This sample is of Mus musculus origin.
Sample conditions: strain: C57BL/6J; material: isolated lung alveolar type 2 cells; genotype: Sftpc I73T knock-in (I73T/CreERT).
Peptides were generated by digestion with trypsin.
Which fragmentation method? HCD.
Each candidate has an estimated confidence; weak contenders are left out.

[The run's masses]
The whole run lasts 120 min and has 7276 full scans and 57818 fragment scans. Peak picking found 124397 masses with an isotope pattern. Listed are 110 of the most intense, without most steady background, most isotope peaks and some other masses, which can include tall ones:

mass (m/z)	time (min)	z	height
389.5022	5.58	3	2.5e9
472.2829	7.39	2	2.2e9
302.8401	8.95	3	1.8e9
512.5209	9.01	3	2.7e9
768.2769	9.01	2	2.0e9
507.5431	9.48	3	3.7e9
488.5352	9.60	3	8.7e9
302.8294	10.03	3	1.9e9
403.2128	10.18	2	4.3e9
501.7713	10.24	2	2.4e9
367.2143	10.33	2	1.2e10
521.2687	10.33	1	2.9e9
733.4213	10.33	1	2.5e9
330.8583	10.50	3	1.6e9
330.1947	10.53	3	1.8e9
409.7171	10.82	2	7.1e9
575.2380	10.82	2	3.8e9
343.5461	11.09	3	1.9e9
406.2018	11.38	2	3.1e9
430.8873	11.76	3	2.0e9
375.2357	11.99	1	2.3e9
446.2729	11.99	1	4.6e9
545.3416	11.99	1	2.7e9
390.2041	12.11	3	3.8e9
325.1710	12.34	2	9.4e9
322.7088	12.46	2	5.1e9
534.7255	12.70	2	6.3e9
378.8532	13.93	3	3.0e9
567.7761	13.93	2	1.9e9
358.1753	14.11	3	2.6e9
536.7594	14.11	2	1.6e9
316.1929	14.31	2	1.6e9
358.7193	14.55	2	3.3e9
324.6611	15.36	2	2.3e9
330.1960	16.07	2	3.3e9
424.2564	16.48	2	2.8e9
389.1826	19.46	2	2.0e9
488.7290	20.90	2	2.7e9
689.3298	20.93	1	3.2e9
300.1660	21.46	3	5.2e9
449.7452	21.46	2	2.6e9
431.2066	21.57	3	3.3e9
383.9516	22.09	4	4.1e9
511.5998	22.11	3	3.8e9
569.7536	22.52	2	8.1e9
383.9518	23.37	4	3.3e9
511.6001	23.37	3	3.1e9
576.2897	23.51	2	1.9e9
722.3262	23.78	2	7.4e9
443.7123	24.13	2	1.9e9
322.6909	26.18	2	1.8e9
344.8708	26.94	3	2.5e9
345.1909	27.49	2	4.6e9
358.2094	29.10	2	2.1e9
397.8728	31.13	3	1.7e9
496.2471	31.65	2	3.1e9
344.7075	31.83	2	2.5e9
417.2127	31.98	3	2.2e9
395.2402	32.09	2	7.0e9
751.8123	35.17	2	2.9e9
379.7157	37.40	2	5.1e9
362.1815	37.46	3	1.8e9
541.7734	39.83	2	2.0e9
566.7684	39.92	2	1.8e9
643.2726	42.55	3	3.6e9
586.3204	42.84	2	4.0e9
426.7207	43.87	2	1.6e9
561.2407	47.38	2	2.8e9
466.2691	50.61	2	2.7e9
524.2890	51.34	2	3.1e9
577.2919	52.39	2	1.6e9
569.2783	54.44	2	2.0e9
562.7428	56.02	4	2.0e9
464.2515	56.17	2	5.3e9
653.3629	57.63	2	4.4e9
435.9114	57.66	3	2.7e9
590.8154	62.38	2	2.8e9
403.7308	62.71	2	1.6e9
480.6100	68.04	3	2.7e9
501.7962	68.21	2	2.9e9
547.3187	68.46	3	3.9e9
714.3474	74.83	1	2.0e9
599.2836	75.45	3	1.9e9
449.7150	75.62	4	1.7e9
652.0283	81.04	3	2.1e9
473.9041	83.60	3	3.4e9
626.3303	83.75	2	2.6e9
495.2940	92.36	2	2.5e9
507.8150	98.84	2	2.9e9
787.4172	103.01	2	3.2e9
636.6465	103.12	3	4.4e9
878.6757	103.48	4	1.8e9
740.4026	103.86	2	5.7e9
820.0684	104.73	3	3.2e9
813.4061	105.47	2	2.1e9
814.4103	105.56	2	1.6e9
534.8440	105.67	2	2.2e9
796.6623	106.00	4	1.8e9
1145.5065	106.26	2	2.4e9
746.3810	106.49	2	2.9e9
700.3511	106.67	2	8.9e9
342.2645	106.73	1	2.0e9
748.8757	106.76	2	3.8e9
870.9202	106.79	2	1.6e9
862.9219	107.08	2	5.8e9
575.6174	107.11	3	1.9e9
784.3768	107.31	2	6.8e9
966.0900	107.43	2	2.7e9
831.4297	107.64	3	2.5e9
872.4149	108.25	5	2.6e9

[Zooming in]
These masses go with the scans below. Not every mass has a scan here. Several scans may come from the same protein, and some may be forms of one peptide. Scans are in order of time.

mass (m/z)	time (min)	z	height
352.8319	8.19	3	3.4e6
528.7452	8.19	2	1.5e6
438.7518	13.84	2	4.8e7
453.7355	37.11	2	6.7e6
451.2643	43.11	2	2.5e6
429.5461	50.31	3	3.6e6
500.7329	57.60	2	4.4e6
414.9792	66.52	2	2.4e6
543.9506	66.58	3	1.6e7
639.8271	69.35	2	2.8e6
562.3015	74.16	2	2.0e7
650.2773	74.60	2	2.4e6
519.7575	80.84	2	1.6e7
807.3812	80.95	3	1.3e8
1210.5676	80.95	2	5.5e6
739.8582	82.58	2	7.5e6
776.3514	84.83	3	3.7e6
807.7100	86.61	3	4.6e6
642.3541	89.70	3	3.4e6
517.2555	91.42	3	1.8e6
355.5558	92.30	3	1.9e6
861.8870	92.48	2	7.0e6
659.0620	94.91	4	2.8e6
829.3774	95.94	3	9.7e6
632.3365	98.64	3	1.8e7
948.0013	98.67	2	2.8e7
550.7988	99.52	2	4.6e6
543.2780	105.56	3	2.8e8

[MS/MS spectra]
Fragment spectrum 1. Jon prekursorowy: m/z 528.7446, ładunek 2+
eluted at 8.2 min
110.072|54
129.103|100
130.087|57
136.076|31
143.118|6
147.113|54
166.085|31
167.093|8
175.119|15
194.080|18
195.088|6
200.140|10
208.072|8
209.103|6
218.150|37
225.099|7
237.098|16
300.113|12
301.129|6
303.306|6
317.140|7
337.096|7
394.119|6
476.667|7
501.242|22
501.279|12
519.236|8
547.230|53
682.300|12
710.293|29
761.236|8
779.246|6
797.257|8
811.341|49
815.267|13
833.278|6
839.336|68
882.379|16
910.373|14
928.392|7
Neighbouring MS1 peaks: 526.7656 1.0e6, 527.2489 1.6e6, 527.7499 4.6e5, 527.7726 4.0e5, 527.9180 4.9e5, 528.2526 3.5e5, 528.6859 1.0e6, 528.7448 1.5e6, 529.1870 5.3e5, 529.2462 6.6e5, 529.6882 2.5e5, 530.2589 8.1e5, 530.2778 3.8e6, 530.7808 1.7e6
Fragment assignments:
147.113: y1
218.150: y2
317.140: b2
547.230: b4
710.293: b5
839.336: b6
910.373: b7
129.103: y1-H2O
130.087: y1-NH3
200.140: y2-H2O
300.113: b2-NH3
519.236: a4
682.300: a5
811.341: a6
882.379: a7
136.076: Y immonium
Ranking: {"C[Carbamidomethyl]RTEYEAK": 0.99}

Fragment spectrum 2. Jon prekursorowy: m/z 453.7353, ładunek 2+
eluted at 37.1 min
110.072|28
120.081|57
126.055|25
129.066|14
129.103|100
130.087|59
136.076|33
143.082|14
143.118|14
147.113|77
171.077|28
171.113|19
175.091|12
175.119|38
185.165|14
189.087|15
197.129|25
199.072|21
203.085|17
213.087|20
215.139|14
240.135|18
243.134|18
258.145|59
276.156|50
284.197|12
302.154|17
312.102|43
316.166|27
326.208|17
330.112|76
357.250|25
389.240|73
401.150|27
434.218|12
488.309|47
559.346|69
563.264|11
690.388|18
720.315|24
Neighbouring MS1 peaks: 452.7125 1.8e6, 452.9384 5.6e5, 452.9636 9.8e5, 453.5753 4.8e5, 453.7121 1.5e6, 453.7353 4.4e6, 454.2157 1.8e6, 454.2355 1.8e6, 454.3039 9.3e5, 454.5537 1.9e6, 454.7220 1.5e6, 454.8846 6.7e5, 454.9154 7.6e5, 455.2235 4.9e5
Fragment assignments:
147.113: y1
276.156: y2
389.240: y3
488.309: y4
559.346: y5
690.388: y6
129.103: y1-H2O
130.087: y1-NH3
258.145: y2-H2O
199.072: b2-H2O
330.112: b3-H2O
401.150: b4-H2O
189.087: a2
143.118: int. AV-CO
171.113: int. AV
175.091: int. MA-CO
203.085: int. MA
215.139: int. LE-CO
243.134: int. LE
284.197: int. AVL
302.154: int. MAV
Ranking: {"ESMAVLEK": 0.99}

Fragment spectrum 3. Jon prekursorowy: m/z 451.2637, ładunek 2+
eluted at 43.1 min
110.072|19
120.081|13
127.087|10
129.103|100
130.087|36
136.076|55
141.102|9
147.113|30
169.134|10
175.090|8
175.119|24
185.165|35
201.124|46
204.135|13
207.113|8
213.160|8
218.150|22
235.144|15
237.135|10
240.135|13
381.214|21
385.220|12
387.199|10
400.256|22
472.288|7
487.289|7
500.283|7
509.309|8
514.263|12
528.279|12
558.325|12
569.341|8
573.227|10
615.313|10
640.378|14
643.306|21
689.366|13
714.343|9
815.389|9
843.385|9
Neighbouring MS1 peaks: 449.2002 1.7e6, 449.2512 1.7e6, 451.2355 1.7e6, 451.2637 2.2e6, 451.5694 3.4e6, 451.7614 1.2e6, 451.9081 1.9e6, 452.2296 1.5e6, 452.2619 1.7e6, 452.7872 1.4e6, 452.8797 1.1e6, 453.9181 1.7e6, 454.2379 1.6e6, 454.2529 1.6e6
Fragment assignments:
147.113: y1
204.135: y2
400.256: y4
487.289: y5
558.325: y6
689.366: y7
213.160: b2
129.103: y1-H2O
130.087: y1-NH3
235.144: y5-H2O 2+
185.165: a2
Ranking: {"VLMASPVGK": 0.99}

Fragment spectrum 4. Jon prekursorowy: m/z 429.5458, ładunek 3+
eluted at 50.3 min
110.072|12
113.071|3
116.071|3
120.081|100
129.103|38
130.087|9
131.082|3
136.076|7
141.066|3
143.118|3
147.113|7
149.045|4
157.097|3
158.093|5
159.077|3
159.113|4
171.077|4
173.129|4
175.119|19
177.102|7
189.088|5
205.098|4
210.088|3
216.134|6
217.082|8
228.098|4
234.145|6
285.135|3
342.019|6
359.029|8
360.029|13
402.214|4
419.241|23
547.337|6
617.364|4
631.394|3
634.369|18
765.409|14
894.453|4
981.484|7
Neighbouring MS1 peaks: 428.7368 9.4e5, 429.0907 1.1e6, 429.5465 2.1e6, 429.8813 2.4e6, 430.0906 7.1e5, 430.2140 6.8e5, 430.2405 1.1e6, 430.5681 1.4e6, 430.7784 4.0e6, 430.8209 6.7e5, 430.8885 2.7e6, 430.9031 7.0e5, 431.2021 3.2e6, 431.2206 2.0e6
Fragment assignments:
175.119: y1
419.241: y3
547.337: y4
634.369: y5
765.409: y6
894.453: y7
981.484: y8
205.098: b2
158.093: y1-NH3
402.214: y3-NH3
177.102: a2
131.082: int. GT-CO
141.066: int. GT-H2O
159.077: int. GT
171.077: int. TS-H2O
189.088: int. TS
216.134: int. SK
217.082: int. SE
120.081: F immonium
Ranking: {"FGTSEMSKPFR": 0.99}

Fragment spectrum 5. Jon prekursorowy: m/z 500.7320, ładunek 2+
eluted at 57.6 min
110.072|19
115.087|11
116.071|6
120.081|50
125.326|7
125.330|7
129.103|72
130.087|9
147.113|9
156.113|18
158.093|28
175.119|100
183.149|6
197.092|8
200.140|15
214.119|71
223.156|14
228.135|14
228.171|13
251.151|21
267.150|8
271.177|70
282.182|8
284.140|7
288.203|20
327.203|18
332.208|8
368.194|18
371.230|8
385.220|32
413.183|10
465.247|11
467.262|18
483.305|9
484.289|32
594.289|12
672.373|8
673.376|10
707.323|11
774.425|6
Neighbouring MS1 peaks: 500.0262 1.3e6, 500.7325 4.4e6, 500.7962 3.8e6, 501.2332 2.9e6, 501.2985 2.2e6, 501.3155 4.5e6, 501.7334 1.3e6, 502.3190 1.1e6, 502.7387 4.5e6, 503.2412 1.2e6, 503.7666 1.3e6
Fragment assignments:
175.119: y1
288.203: y2
158.093: y1-NH3
271.177: y2-NH3
267.150: a2
120.081: F immonium
Ranking: {"FFEEC[Carbamidomethyl]IR": 0.80}

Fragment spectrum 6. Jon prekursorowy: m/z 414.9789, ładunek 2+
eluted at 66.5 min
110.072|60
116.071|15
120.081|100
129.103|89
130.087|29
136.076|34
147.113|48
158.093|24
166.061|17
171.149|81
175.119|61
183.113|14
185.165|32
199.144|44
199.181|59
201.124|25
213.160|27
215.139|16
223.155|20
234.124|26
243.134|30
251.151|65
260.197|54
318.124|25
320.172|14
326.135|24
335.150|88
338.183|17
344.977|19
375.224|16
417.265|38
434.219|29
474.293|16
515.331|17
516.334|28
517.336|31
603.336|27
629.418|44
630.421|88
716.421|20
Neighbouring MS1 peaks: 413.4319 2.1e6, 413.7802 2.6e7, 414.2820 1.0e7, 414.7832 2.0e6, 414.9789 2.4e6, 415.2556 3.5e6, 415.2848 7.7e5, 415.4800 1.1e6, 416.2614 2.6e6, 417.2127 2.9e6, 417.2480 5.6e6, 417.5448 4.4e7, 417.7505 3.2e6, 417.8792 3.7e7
Fragment assignments: none
Ranking: unidentified

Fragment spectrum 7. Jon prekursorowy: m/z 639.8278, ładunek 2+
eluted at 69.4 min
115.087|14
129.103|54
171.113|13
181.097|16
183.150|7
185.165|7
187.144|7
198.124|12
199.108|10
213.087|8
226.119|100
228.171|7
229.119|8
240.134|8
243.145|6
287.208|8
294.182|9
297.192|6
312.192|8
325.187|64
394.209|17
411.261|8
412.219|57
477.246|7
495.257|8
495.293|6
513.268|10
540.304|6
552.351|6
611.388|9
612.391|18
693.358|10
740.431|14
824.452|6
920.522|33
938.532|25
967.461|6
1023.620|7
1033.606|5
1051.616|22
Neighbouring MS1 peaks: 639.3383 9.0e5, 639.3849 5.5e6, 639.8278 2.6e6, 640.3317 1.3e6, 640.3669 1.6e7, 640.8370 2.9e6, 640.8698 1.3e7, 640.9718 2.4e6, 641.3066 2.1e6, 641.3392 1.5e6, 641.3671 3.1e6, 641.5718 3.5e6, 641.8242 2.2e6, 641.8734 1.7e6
Fragment assignments:
967.461: y8
312.192: b3
129.103: y1-H2O
294.182: b3-H2O
187.144: a2
Ranking: {"ITPDMTLQTMK": 0.60}

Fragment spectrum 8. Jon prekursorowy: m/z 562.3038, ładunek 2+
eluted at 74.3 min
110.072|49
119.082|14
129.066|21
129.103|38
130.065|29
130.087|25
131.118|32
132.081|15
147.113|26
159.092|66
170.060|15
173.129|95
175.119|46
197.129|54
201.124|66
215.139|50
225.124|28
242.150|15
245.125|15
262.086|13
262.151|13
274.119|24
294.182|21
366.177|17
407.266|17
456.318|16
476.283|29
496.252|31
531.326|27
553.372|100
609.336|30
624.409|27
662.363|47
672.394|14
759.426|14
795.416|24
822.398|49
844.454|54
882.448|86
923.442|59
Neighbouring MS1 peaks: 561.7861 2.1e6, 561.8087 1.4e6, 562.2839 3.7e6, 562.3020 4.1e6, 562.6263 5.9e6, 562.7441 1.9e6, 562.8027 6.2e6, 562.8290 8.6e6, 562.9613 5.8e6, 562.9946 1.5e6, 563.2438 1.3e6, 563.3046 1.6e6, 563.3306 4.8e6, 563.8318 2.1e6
Fragment assignments:
175.119: y1
262.151: y2
496.252: y4
609.336: y5
795.416: y6
882.448: y7
242.150: b2
245.125: y2-NH3
225.124: b2-NH3
159.092: W immonium
Ranking: {"LQSWLYASR": 0.90}

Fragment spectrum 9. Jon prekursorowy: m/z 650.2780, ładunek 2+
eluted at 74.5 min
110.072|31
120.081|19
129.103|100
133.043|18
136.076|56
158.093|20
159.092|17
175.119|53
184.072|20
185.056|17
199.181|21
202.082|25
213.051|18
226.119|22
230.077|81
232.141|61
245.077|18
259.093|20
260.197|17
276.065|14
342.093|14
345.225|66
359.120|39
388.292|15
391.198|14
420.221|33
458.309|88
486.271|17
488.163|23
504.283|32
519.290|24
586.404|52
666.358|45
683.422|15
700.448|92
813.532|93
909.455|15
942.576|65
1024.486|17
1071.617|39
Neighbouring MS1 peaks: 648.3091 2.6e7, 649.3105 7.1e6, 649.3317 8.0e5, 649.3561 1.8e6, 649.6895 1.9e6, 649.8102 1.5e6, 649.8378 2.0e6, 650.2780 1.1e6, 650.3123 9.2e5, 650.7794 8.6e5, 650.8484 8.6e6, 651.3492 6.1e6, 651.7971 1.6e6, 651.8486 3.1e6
Fragment assignments:
175.119: y1
420.221: y4
519.290: y5
666.358: y6
909.455: y8
1024.486: y9
276.065: b2
158.093: y1-NH3
133.043: a1
120.081: F immonium
159.092: W immonium
Ranking: {"C[Carbamidomethyl]DDGWFVGTSR": 0.99}

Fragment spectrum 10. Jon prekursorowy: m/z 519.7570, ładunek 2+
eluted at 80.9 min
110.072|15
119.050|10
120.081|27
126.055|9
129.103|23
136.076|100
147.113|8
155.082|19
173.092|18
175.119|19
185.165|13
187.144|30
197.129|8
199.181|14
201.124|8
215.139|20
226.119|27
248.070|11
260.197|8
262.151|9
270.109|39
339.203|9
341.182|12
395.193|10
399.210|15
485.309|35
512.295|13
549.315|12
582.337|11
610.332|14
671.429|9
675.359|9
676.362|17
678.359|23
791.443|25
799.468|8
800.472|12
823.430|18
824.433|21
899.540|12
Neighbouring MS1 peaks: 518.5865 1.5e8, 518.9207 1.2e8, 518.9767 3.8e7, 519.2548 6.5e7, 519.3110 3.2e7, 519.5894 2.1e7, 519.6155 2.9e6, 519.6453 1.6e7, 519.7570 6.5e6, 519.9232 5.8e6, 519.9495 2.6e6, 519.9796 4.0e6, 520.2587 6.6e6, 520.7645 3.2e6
Fragment assignments:
175.119: y1
549.315: y4
678.359: y5
791.443: y6
248.070: b2
120.081: F immonium
Ranking: {"SC[Carbamidomethyl]IENIFR": 0.99}

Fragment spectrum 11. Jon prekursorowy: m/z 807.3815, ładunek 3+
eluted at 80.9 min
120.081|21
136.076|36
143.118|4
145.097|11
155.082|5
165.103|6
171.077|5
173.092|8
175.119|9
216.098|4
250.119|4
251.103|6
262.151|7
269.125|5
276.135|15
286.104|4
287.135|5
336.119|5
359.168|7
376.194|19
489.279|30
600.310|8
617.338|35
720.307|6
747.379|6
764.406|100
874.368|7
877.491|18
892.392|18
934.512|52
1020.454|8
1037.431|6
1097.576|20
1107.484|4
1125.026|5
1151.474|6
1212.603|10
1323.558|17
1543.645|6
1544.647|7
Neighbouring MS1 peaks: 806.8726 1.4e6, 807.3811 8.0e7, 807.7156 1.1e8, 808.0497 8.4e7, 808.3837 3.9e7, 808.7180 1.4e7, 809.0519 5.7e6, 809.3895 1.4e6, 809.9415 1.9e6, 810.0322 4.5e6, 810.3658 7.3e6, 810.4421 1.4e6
Fragment assignments:
175.119: y1
262.151: y2
376.194: y3
489.279: y4
617.338: y5
764.406: y6
877.491: y7
934.512: y8
1097.576: y9
1212.603: y10
173.092: b2
287.135: b3
892.392: b8
1020.454: b9
1107.484: b10
1323.558: b12
1543.645: b14
359.168: y3-NH3
600.310: y5-NH3
747.379: y6-NH3
155.082: b2-H2O
269.125: b3-H2O
145.097: a2
216.098: int. TN
276.135: int. FQ
336.119: int. DYG
120.081: F immonium
136.076: Y immonium
1544.647: b14 13C
Ranking: {"ATNYNRGDQSTDYGIFQINSR": 0.99}

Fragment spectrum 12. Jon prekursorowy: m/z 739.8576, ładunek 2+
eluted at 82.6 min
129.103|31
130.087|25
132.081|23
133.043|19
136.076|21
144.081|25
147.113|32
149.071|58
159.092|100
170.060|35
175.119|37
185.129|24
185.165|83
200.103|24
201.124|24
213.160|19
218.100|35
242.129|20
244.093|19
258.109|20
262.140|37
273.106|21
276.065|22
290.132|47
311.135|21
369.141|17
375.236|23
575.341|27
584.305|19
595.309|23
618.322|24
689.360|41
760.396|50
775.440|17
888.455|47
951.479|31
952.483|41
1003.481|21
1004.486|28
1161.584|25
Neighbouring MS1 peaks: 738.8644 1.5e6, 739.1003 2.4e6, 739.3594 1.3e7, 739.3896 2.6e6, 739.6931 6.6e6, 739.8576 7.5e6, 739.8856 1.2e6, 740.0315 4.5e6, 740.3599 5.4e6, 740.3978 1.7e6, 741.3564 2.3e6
Fragment assignments:
175.119: y1
1161.584: y10
290.132: a2
159.092: W immonium
Ranking: {"WMERGISEVTDR": 0.60, "WMEEQAQSLIDK via the M+1 peak": 0.10}
The evidence is split between these peptides.
Likely also present: LAAEGAAVAAC[Carbamidomethyl]DLDGAAAQDTVR/3 at m/z 739.36, with b2 185.129, y3 375.236, b7 584.305, y5 618.322, y6 689.360, y7 760.396, y9 888.455, y10 1003.481

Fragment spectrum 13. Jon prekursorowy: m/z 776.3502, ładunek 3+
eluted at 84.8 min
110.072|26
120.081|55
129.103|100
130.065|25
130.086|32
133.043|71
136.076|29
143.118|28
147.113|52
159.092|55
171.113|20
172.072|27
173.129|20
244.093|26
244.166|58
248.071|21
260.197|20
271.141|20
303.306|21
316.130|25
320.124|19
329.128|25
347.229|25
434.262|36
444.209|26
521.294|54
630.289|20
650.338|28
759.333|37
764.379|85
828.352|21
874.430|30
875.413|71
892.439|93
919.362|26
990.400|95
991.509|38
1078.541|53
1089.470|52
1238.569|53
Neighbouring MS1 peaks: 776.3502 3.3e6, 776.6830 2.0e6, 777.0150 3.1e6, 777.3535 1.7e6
Fragment assignments:
147.113: y1
260.197: y2
347.229: y3
434.262: y4
521.294: y5
650.338: y6
764.379: y7
892.439: y8
991.509: y9
1078.541: y10
1238.569: y11
444.209: b4
630.289: b5
759.333: b6
919.362: b7
990.400: b8
1089.470: b9
129.103: y1-H2O
130.086: y1-NH3
874.430: y8-H2O
875.413: y8-NH3
143.118: int. AV-CO
171.113: int. AV
244.093: int. NE
248.071: int. C[Carbamidomethyl]S
316.130: int. EW
133.043: C(cam) immonium
159.092: W immonium
Ranking: {"KEGEWEC[Carbamidomethyl]AVC[Carbamidomethyl]SVQNESSSLK": 0.99}

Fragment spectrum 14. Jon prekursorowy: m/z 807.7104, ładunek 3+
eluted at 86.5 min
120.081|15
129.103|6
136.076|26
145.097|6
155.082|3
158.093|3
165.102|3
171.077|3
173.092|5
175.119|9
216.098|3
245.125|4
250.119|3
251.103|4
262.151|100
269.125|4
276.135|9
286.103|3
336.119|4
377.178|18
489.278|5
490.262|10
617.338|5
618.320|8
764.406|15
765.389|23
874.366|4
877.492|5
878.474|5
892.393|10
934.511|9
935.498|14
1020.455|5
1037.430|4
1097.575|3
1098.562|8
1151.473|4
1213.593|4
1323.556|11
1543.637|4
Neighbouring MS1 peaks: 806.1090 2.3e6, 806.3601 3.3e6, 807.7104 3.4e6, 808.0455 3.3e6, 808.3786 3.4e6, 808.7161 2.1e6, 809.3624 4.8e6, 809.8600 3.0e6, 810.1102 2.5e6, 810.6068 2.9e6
Compared with scan 11, this peptide measures about 0.99 Da heavier. Recurring here: that scan's b2, b8, b9, b12, b14, y1 and y2. Moved by the same mass: scan 11's y3 to 377.178, y4 to 490.262, y5 to 618.320, y6 to 765.389, y7 to 878.474.
Fragment assignments:
175.119: y1
262.151: y2
377.178: y3
490.262: y4
618.320: y5
765.389: y6
878.474: y7
935.498: y8
1098.562: y9
1213.593: y10
173.092: b2
892.393: b8
1020.455: b9
1323.556: b12
1543.637: b14
158.093: y1-NH3
245.125: y2-NH3
155.082: b2-H2O
269.125: b3-H2O
145.097: a2
216.098: int. TN
276.135: int. FQ
336.119: int. DYG
120.081: F immonium
136.076: Y immonium
Ranking: {"ATNYNRGDQSTDYGIFQIN[Deamidated]SR": 0.99}

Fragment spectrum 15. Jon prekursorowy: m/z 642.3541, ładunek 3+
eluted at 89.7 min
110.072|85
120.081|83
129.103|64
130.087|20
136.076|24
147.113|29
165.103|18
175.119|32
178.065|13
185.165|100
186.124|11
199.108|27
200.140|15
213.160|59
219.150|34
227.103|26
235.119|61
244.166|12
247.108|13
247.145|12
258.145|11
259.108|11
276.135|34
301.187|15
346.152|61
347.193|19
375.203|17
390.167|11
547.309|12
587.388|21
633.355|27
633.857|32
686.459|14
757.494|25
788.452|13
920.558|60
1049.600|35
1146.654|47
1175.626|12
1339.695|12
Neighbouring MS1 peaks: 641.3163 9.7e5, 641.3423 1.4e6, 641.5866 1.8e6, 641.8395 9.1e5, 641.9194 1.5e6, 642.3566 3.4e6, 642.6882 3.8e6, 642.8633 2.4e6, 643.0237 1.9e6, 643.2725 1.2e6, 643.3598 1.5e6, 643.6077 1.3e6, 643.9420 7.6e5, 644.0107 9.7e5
Fragment assignments:
147.113: y1
347.193: y3
547.309: y5
788.452: y7
1175.626: y11
213.160: b2
129.103: y1-H2O
130.087: y1-NH3
258.145: y2-H2O
185.165: a2
375.203: int. VFQ
120.081: F immonium
136.076: Y immonium
Ranking: {"IVVFQYSDGKLQTVAEK": 0.90}

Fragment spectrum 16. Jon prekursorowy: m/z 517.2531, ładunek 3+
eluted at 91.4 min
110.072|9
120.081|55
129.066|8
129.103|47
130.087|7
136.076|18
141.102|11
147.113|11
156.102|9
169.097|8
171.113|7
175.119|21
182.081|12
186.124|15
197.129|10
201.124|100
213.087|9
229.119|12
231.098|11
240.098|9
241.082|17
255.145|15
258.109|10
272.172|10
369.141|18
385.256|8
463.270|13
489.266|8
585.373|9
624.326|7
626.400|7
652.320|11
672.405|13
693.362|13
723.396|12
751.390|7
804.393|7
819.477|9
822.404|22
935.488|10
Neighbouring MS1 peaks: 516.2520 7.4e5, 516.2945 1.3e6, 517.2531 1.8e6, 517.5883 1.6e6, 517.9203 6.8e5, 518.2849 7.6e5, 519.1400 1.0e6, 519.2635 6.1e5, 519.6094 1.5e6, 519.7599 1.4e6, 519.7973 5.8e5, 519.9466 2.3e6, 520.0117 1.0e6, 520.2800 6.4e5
Fragment assignments:
147.113: y1
463.270: y4
693.362: y6
822.404: y7
935.488: y8
229.119: b2
129.103: y1-H2O
130.087: y1-NH3
804.393: y7-H2O
652.320: y11-H2O 2+
201.124: a2
Ranking: {"DLEEQIETEMGKK": 0.99}

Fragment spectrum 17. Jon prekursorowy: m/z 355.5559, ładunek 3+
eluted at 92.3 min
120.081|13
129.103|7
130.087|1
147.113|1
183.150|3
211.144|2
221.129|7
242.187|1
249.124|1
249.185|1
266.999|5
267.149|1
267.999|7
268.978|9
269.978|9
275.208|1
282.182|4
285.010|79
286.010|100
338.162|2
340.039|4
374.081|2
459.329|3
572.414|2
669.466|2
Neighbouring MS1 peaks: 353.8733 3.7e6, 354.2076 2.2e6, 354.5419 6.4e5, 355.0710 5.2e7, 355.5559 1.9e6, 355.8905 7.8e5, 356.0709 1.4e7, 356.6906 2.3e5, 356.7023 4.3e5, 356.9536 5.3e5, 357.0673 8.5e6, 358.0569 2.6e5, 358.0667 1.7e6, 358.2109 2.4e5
Fragment assignments:
147.113: y1
275.208: y2
459.329: y4
572.414: y5
669.466: y6
249.124: b2
129.103: y1-H2O
130.087: y1-NH3
221.129: a2
120.081: F immonium
Ranking: {"TFFPLALKK": 0.90}

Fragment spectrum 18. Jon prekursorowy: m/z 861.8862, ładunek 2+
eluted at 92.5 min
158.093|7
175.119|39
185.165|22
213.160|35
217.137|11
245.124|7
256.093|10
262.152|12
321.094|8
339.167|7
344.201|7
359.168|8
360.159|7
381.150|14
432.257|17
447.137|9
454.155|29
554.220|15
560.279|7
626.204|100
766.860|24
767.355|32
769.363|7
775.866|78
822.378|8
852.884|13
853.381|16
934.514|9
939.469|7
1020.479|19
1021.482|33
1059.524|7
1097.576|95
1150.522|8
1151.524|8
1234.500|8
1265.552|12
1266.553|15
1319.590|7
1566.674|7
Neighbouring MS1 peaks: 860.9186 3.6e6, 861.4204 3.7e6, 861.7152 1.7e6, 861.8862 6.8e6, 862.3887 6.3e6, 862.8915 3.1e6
Fragment assignments:
175.119: y1
262.152: y2
934.514: y8
1097.576: y9
775.866: y13 2+
626.204: b6
1234.500: b11
158.093: y1-NH3
245.124: y2-NH3
359.168: y3-NH3
766.860: y13-H2O 2+
767.355: y13-NH3 2+
852.884: p-H2O 2+
853.381: p-NH3 2+
454.155: int. QSTD[Cation:Na]
Ranking: {"GDQSTDYGIFQINSR with a sodium ion in place of a proton (+21.982 Da) (unlocalised)": 0.35}

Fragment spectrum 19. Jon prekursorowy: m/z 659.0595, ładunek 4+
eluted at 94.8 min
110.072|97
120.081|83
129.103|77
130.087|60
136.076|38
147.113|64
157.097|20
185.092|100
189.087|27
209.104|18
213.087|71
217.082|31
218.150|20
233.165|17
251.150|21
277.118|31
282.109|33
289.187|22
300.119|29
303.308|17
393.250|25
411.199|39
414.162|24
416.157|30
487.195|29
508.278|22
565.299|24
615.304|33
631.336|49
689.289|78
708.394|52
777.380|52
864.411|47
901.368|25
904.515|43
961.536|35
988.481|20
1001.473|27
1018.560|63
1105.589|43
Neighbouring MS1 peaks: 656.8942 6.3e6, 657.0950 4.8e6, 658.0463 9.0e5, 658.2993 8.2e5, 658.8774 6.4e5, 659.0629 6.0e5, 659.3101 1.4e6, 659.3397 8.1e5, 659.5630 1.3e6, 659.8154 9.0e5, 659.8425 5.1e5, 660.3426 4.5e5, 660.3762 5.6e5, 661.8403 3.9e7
Fragment assignments:
147.113: y1
218.150: y2
289.187: y3
565.299: y5
777.380: y7
864.411: y8
1001.473: y9
411.199: b4
689.289: b6
901.368: b8
129.103: y1-H2O
130.087: y1-NH3
185.092: b2-H2O
189.087: int. DT-CO
209.104: int. AH
217.082: int. DT
251.150: int. LH
277.118: int. EF
416.157: int. HYD
487.195: int. AHYD
110.072: H immonium
120.081: F immonium
136.076: Y immonium
Ranking: {"TTAHYDPDTQEFILHSPDFEAAK": 0.90}
Likely also present: DPSGGPVSLDFVK/2 at m/z 659.34, with b2 213.087, b3 300.119, y3 393.250, b5 414.162, y4 508.278, y6 708.394, y8 904.515, y9 961.536, y10 1018.560, y11 1105.589

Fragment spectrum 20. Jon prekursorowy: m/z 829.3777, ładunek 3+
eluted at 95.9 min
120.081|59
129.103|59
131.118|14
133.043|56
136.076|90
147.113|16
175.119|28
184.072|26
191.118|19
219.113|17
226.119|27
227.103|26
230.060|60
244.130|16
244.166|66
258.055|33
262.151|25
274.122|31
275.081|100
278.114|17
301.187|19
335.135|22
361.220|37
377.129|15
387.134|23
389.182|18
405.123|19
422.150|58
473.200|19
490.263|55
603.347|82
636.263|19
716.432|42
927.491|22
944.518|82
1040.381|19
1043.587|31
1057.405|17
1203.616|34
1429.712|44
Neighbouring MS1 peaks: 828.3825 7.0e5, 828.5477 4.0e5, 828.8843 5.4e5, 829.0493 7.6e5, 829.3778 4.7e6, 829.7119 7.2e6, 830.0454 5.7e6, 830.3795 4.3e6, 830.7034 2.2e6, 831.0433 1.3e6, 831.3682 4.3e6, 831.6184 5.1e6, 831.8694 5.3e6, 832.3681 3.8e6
Fragment assignments:
175.119: y1
262.151: y2
361.220: y3
490.263: y4
603.347: y5
716.432: y6
944.518: y8
1043.587: y9
1203.616: y10
1429.712: y12
275.081: b2
422.150: b3
1057.405: b8
927.491: y8-NH3
258.055: b2-NH3
405.123: b3-NH3
1040.381: b8-NH3
133.043: a1
227.103: int. PE
244.130: int. KD
387.134: int. PEC[Carbamidomethyl]
473.200: int. DNKD
120.081: F immonium
136.076: Y immonium
Ranking: {"C[Carbamidomethyl]NFYDNKDPEC[Carbamidomethyl]VNNLLEVSR": 0.99}

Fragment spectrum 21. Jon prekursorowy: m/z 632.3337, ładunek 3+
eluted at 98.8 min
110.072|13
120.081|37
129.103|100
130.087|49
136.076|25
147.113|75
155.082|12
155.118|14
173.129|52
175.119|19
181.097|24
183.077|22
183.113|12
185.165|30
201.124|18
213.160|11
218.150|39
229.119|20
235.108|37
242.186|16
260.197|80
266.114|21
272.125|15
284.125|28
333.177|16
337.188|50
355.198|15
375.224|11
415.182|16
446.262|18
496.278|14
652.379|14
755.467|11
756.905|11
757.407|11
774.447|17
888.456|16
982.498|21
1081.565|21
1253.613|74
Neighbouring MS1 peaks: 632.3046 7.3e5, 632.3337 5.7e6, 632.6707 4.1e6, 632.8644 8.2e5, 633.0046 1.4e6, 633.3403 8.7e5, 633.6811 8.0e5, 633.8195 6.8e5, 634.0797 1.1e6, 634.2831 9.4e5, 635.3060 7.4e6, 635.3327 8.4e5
Fragment assignments:
147.113: y1
260.197: y2
375.224: y3
755.467: y7
756.905: y14 2+
183.077: b2
284.125: b3
129.103: y1-H2O
130.087: y1-NH3
242.186: y2-H2O
266.114: b3-H2O
155.082: a2
272.125: int. VGD
496.278: int. PGLLD
757.407: y14 2+ 13C
Ranking: {"[Gln->pyro-Glu]-QATVGDVNTDRPGLLDLK": 0.90}

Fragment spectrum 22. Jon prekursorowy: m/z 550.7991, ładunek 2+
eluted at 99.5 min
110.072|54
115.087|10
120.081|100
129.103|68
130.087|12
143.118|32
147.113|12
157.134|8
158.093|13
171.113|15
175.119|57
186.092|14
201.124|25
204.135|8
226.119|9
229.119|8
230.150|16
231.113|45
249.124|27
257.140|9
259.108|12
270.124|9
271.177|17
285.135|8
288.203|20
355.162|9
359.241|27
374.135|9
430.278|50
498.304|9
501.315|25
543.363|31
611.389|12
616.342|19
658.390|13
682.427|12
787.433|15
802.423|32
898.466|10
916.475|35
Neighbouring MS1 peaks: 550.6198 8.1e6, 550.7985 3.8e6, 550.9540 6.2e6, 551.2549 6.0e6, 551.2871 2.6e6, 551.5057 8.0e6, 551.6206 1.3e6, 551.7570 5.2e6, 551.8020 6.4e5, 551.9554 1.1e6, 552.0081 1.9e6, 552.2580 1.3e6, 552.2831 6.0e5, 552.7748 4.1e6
Fragment assignments:
175.119: y1
288.203: y2
501.315: y4
616.342: y5
802.423: y6
171.113: b2
158.093: y1-NH3
143.118: a2
271.177: a3
Ranking: {"GLQWDNVLR": 0.99}
Likely also present: EFDLTKEEDLAALR/3 at m/z 550.62, with y3 359.241, y4 430.278, y5 543.363, y6 658.390, y7 787.433, y8 916.475

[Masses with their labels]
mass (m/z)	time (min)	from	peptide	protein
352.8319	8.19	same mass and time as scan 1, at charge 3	C[Carbamidomethyl]RTEYEAK	Paip1
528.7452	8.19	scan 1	C[Carbamidomethyl]RTEYEAK	Paip1
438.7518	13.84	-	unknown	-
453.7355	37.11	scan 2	ESMAVLEK	Cab39
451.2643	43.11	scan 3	VLMASPVGK	Ipo4
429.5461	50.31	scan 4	FGTSEMSKPFR	Ranbp2
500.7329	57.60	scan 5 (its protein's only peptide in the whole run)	FFEEC[Carbamidomethyl]IR (uncertain)	Plekhd1, if the peptide is right (rests on one peptide)
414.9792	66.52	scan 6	unknown	-
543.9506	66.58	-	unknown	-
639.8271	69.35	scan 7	ITPDMTLQTMK (uncertain)	Ranbp2, if the peptide is right
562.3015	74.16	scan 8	LQSWLYASR	Ndufa10
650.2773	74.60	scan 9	C[Carbamidomethyl]DDGWFVGTSR	Sorbs1 (or a close relative)
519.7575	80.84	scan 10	SC[Carbamidomethyl]IENIFR	Isyna1
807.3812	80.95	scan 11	ATNYNRGDQSTDYGIFQINSR	Lyz2
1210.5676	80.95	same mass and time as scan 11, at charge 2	ATNYNRGDQSTDYGIFQINSR	Lyz2
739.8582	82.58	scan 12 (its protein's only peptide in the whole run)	WMERGISEVTDR (uncertain)	Slc8a3 (or a close relative), if the peptide is right (rests on one peptide)
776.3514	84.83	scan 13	KEGEWEC[Carbamidomethyl]AVC[Carbamidomethyl]SVQNESSSLK	Ranbp2
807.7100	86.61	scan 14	ATNYNRGDQSTDYGIFQIN[Deamidated]SR	Lyz2
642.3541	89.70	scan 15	IVVFQYSDGKLQTVAEK	Ddb1
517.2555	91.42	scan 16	DLEEQIETEMGKK	Ccdc22
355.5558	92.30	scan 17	TFFPLALKK	Zc2hc1a
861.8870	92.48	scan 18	GDQSTDYGIFQINSR with a sodium ion in place of a proton (+21.982 Da) (unlocalised) (only a guess)	Lyz2, if the peptide is right
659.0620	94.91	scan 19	TTAHYDPDTQEFILHSPDFEAAK	Acox3
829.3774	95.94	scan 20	C[Carbamidomethyl]NFYDNKDPEC[Carbamidomethyl]VNNLLEVSR	Ctsa
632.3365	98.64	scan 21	[Gln->pyro-Glu]-QATVGDVNTDRPGLLDLK	Dbi
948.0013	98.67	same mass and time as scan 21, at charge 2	[Gln->pyro-Glu]-QATVGDVNTDRPGLLDLK	Dbi
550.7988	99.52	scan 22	GLQWDNVLR	Galk2
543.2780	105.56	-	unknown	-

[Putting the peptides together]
- Scans 4 and 13: 2 peptides of E3 SUMO-protein ligase RanBP2 (Ranbp2, Q9ERU9). These scans cover residues 1538-1548 and 1617-1636 of its 3053 residues. Scan 7 may belong here too.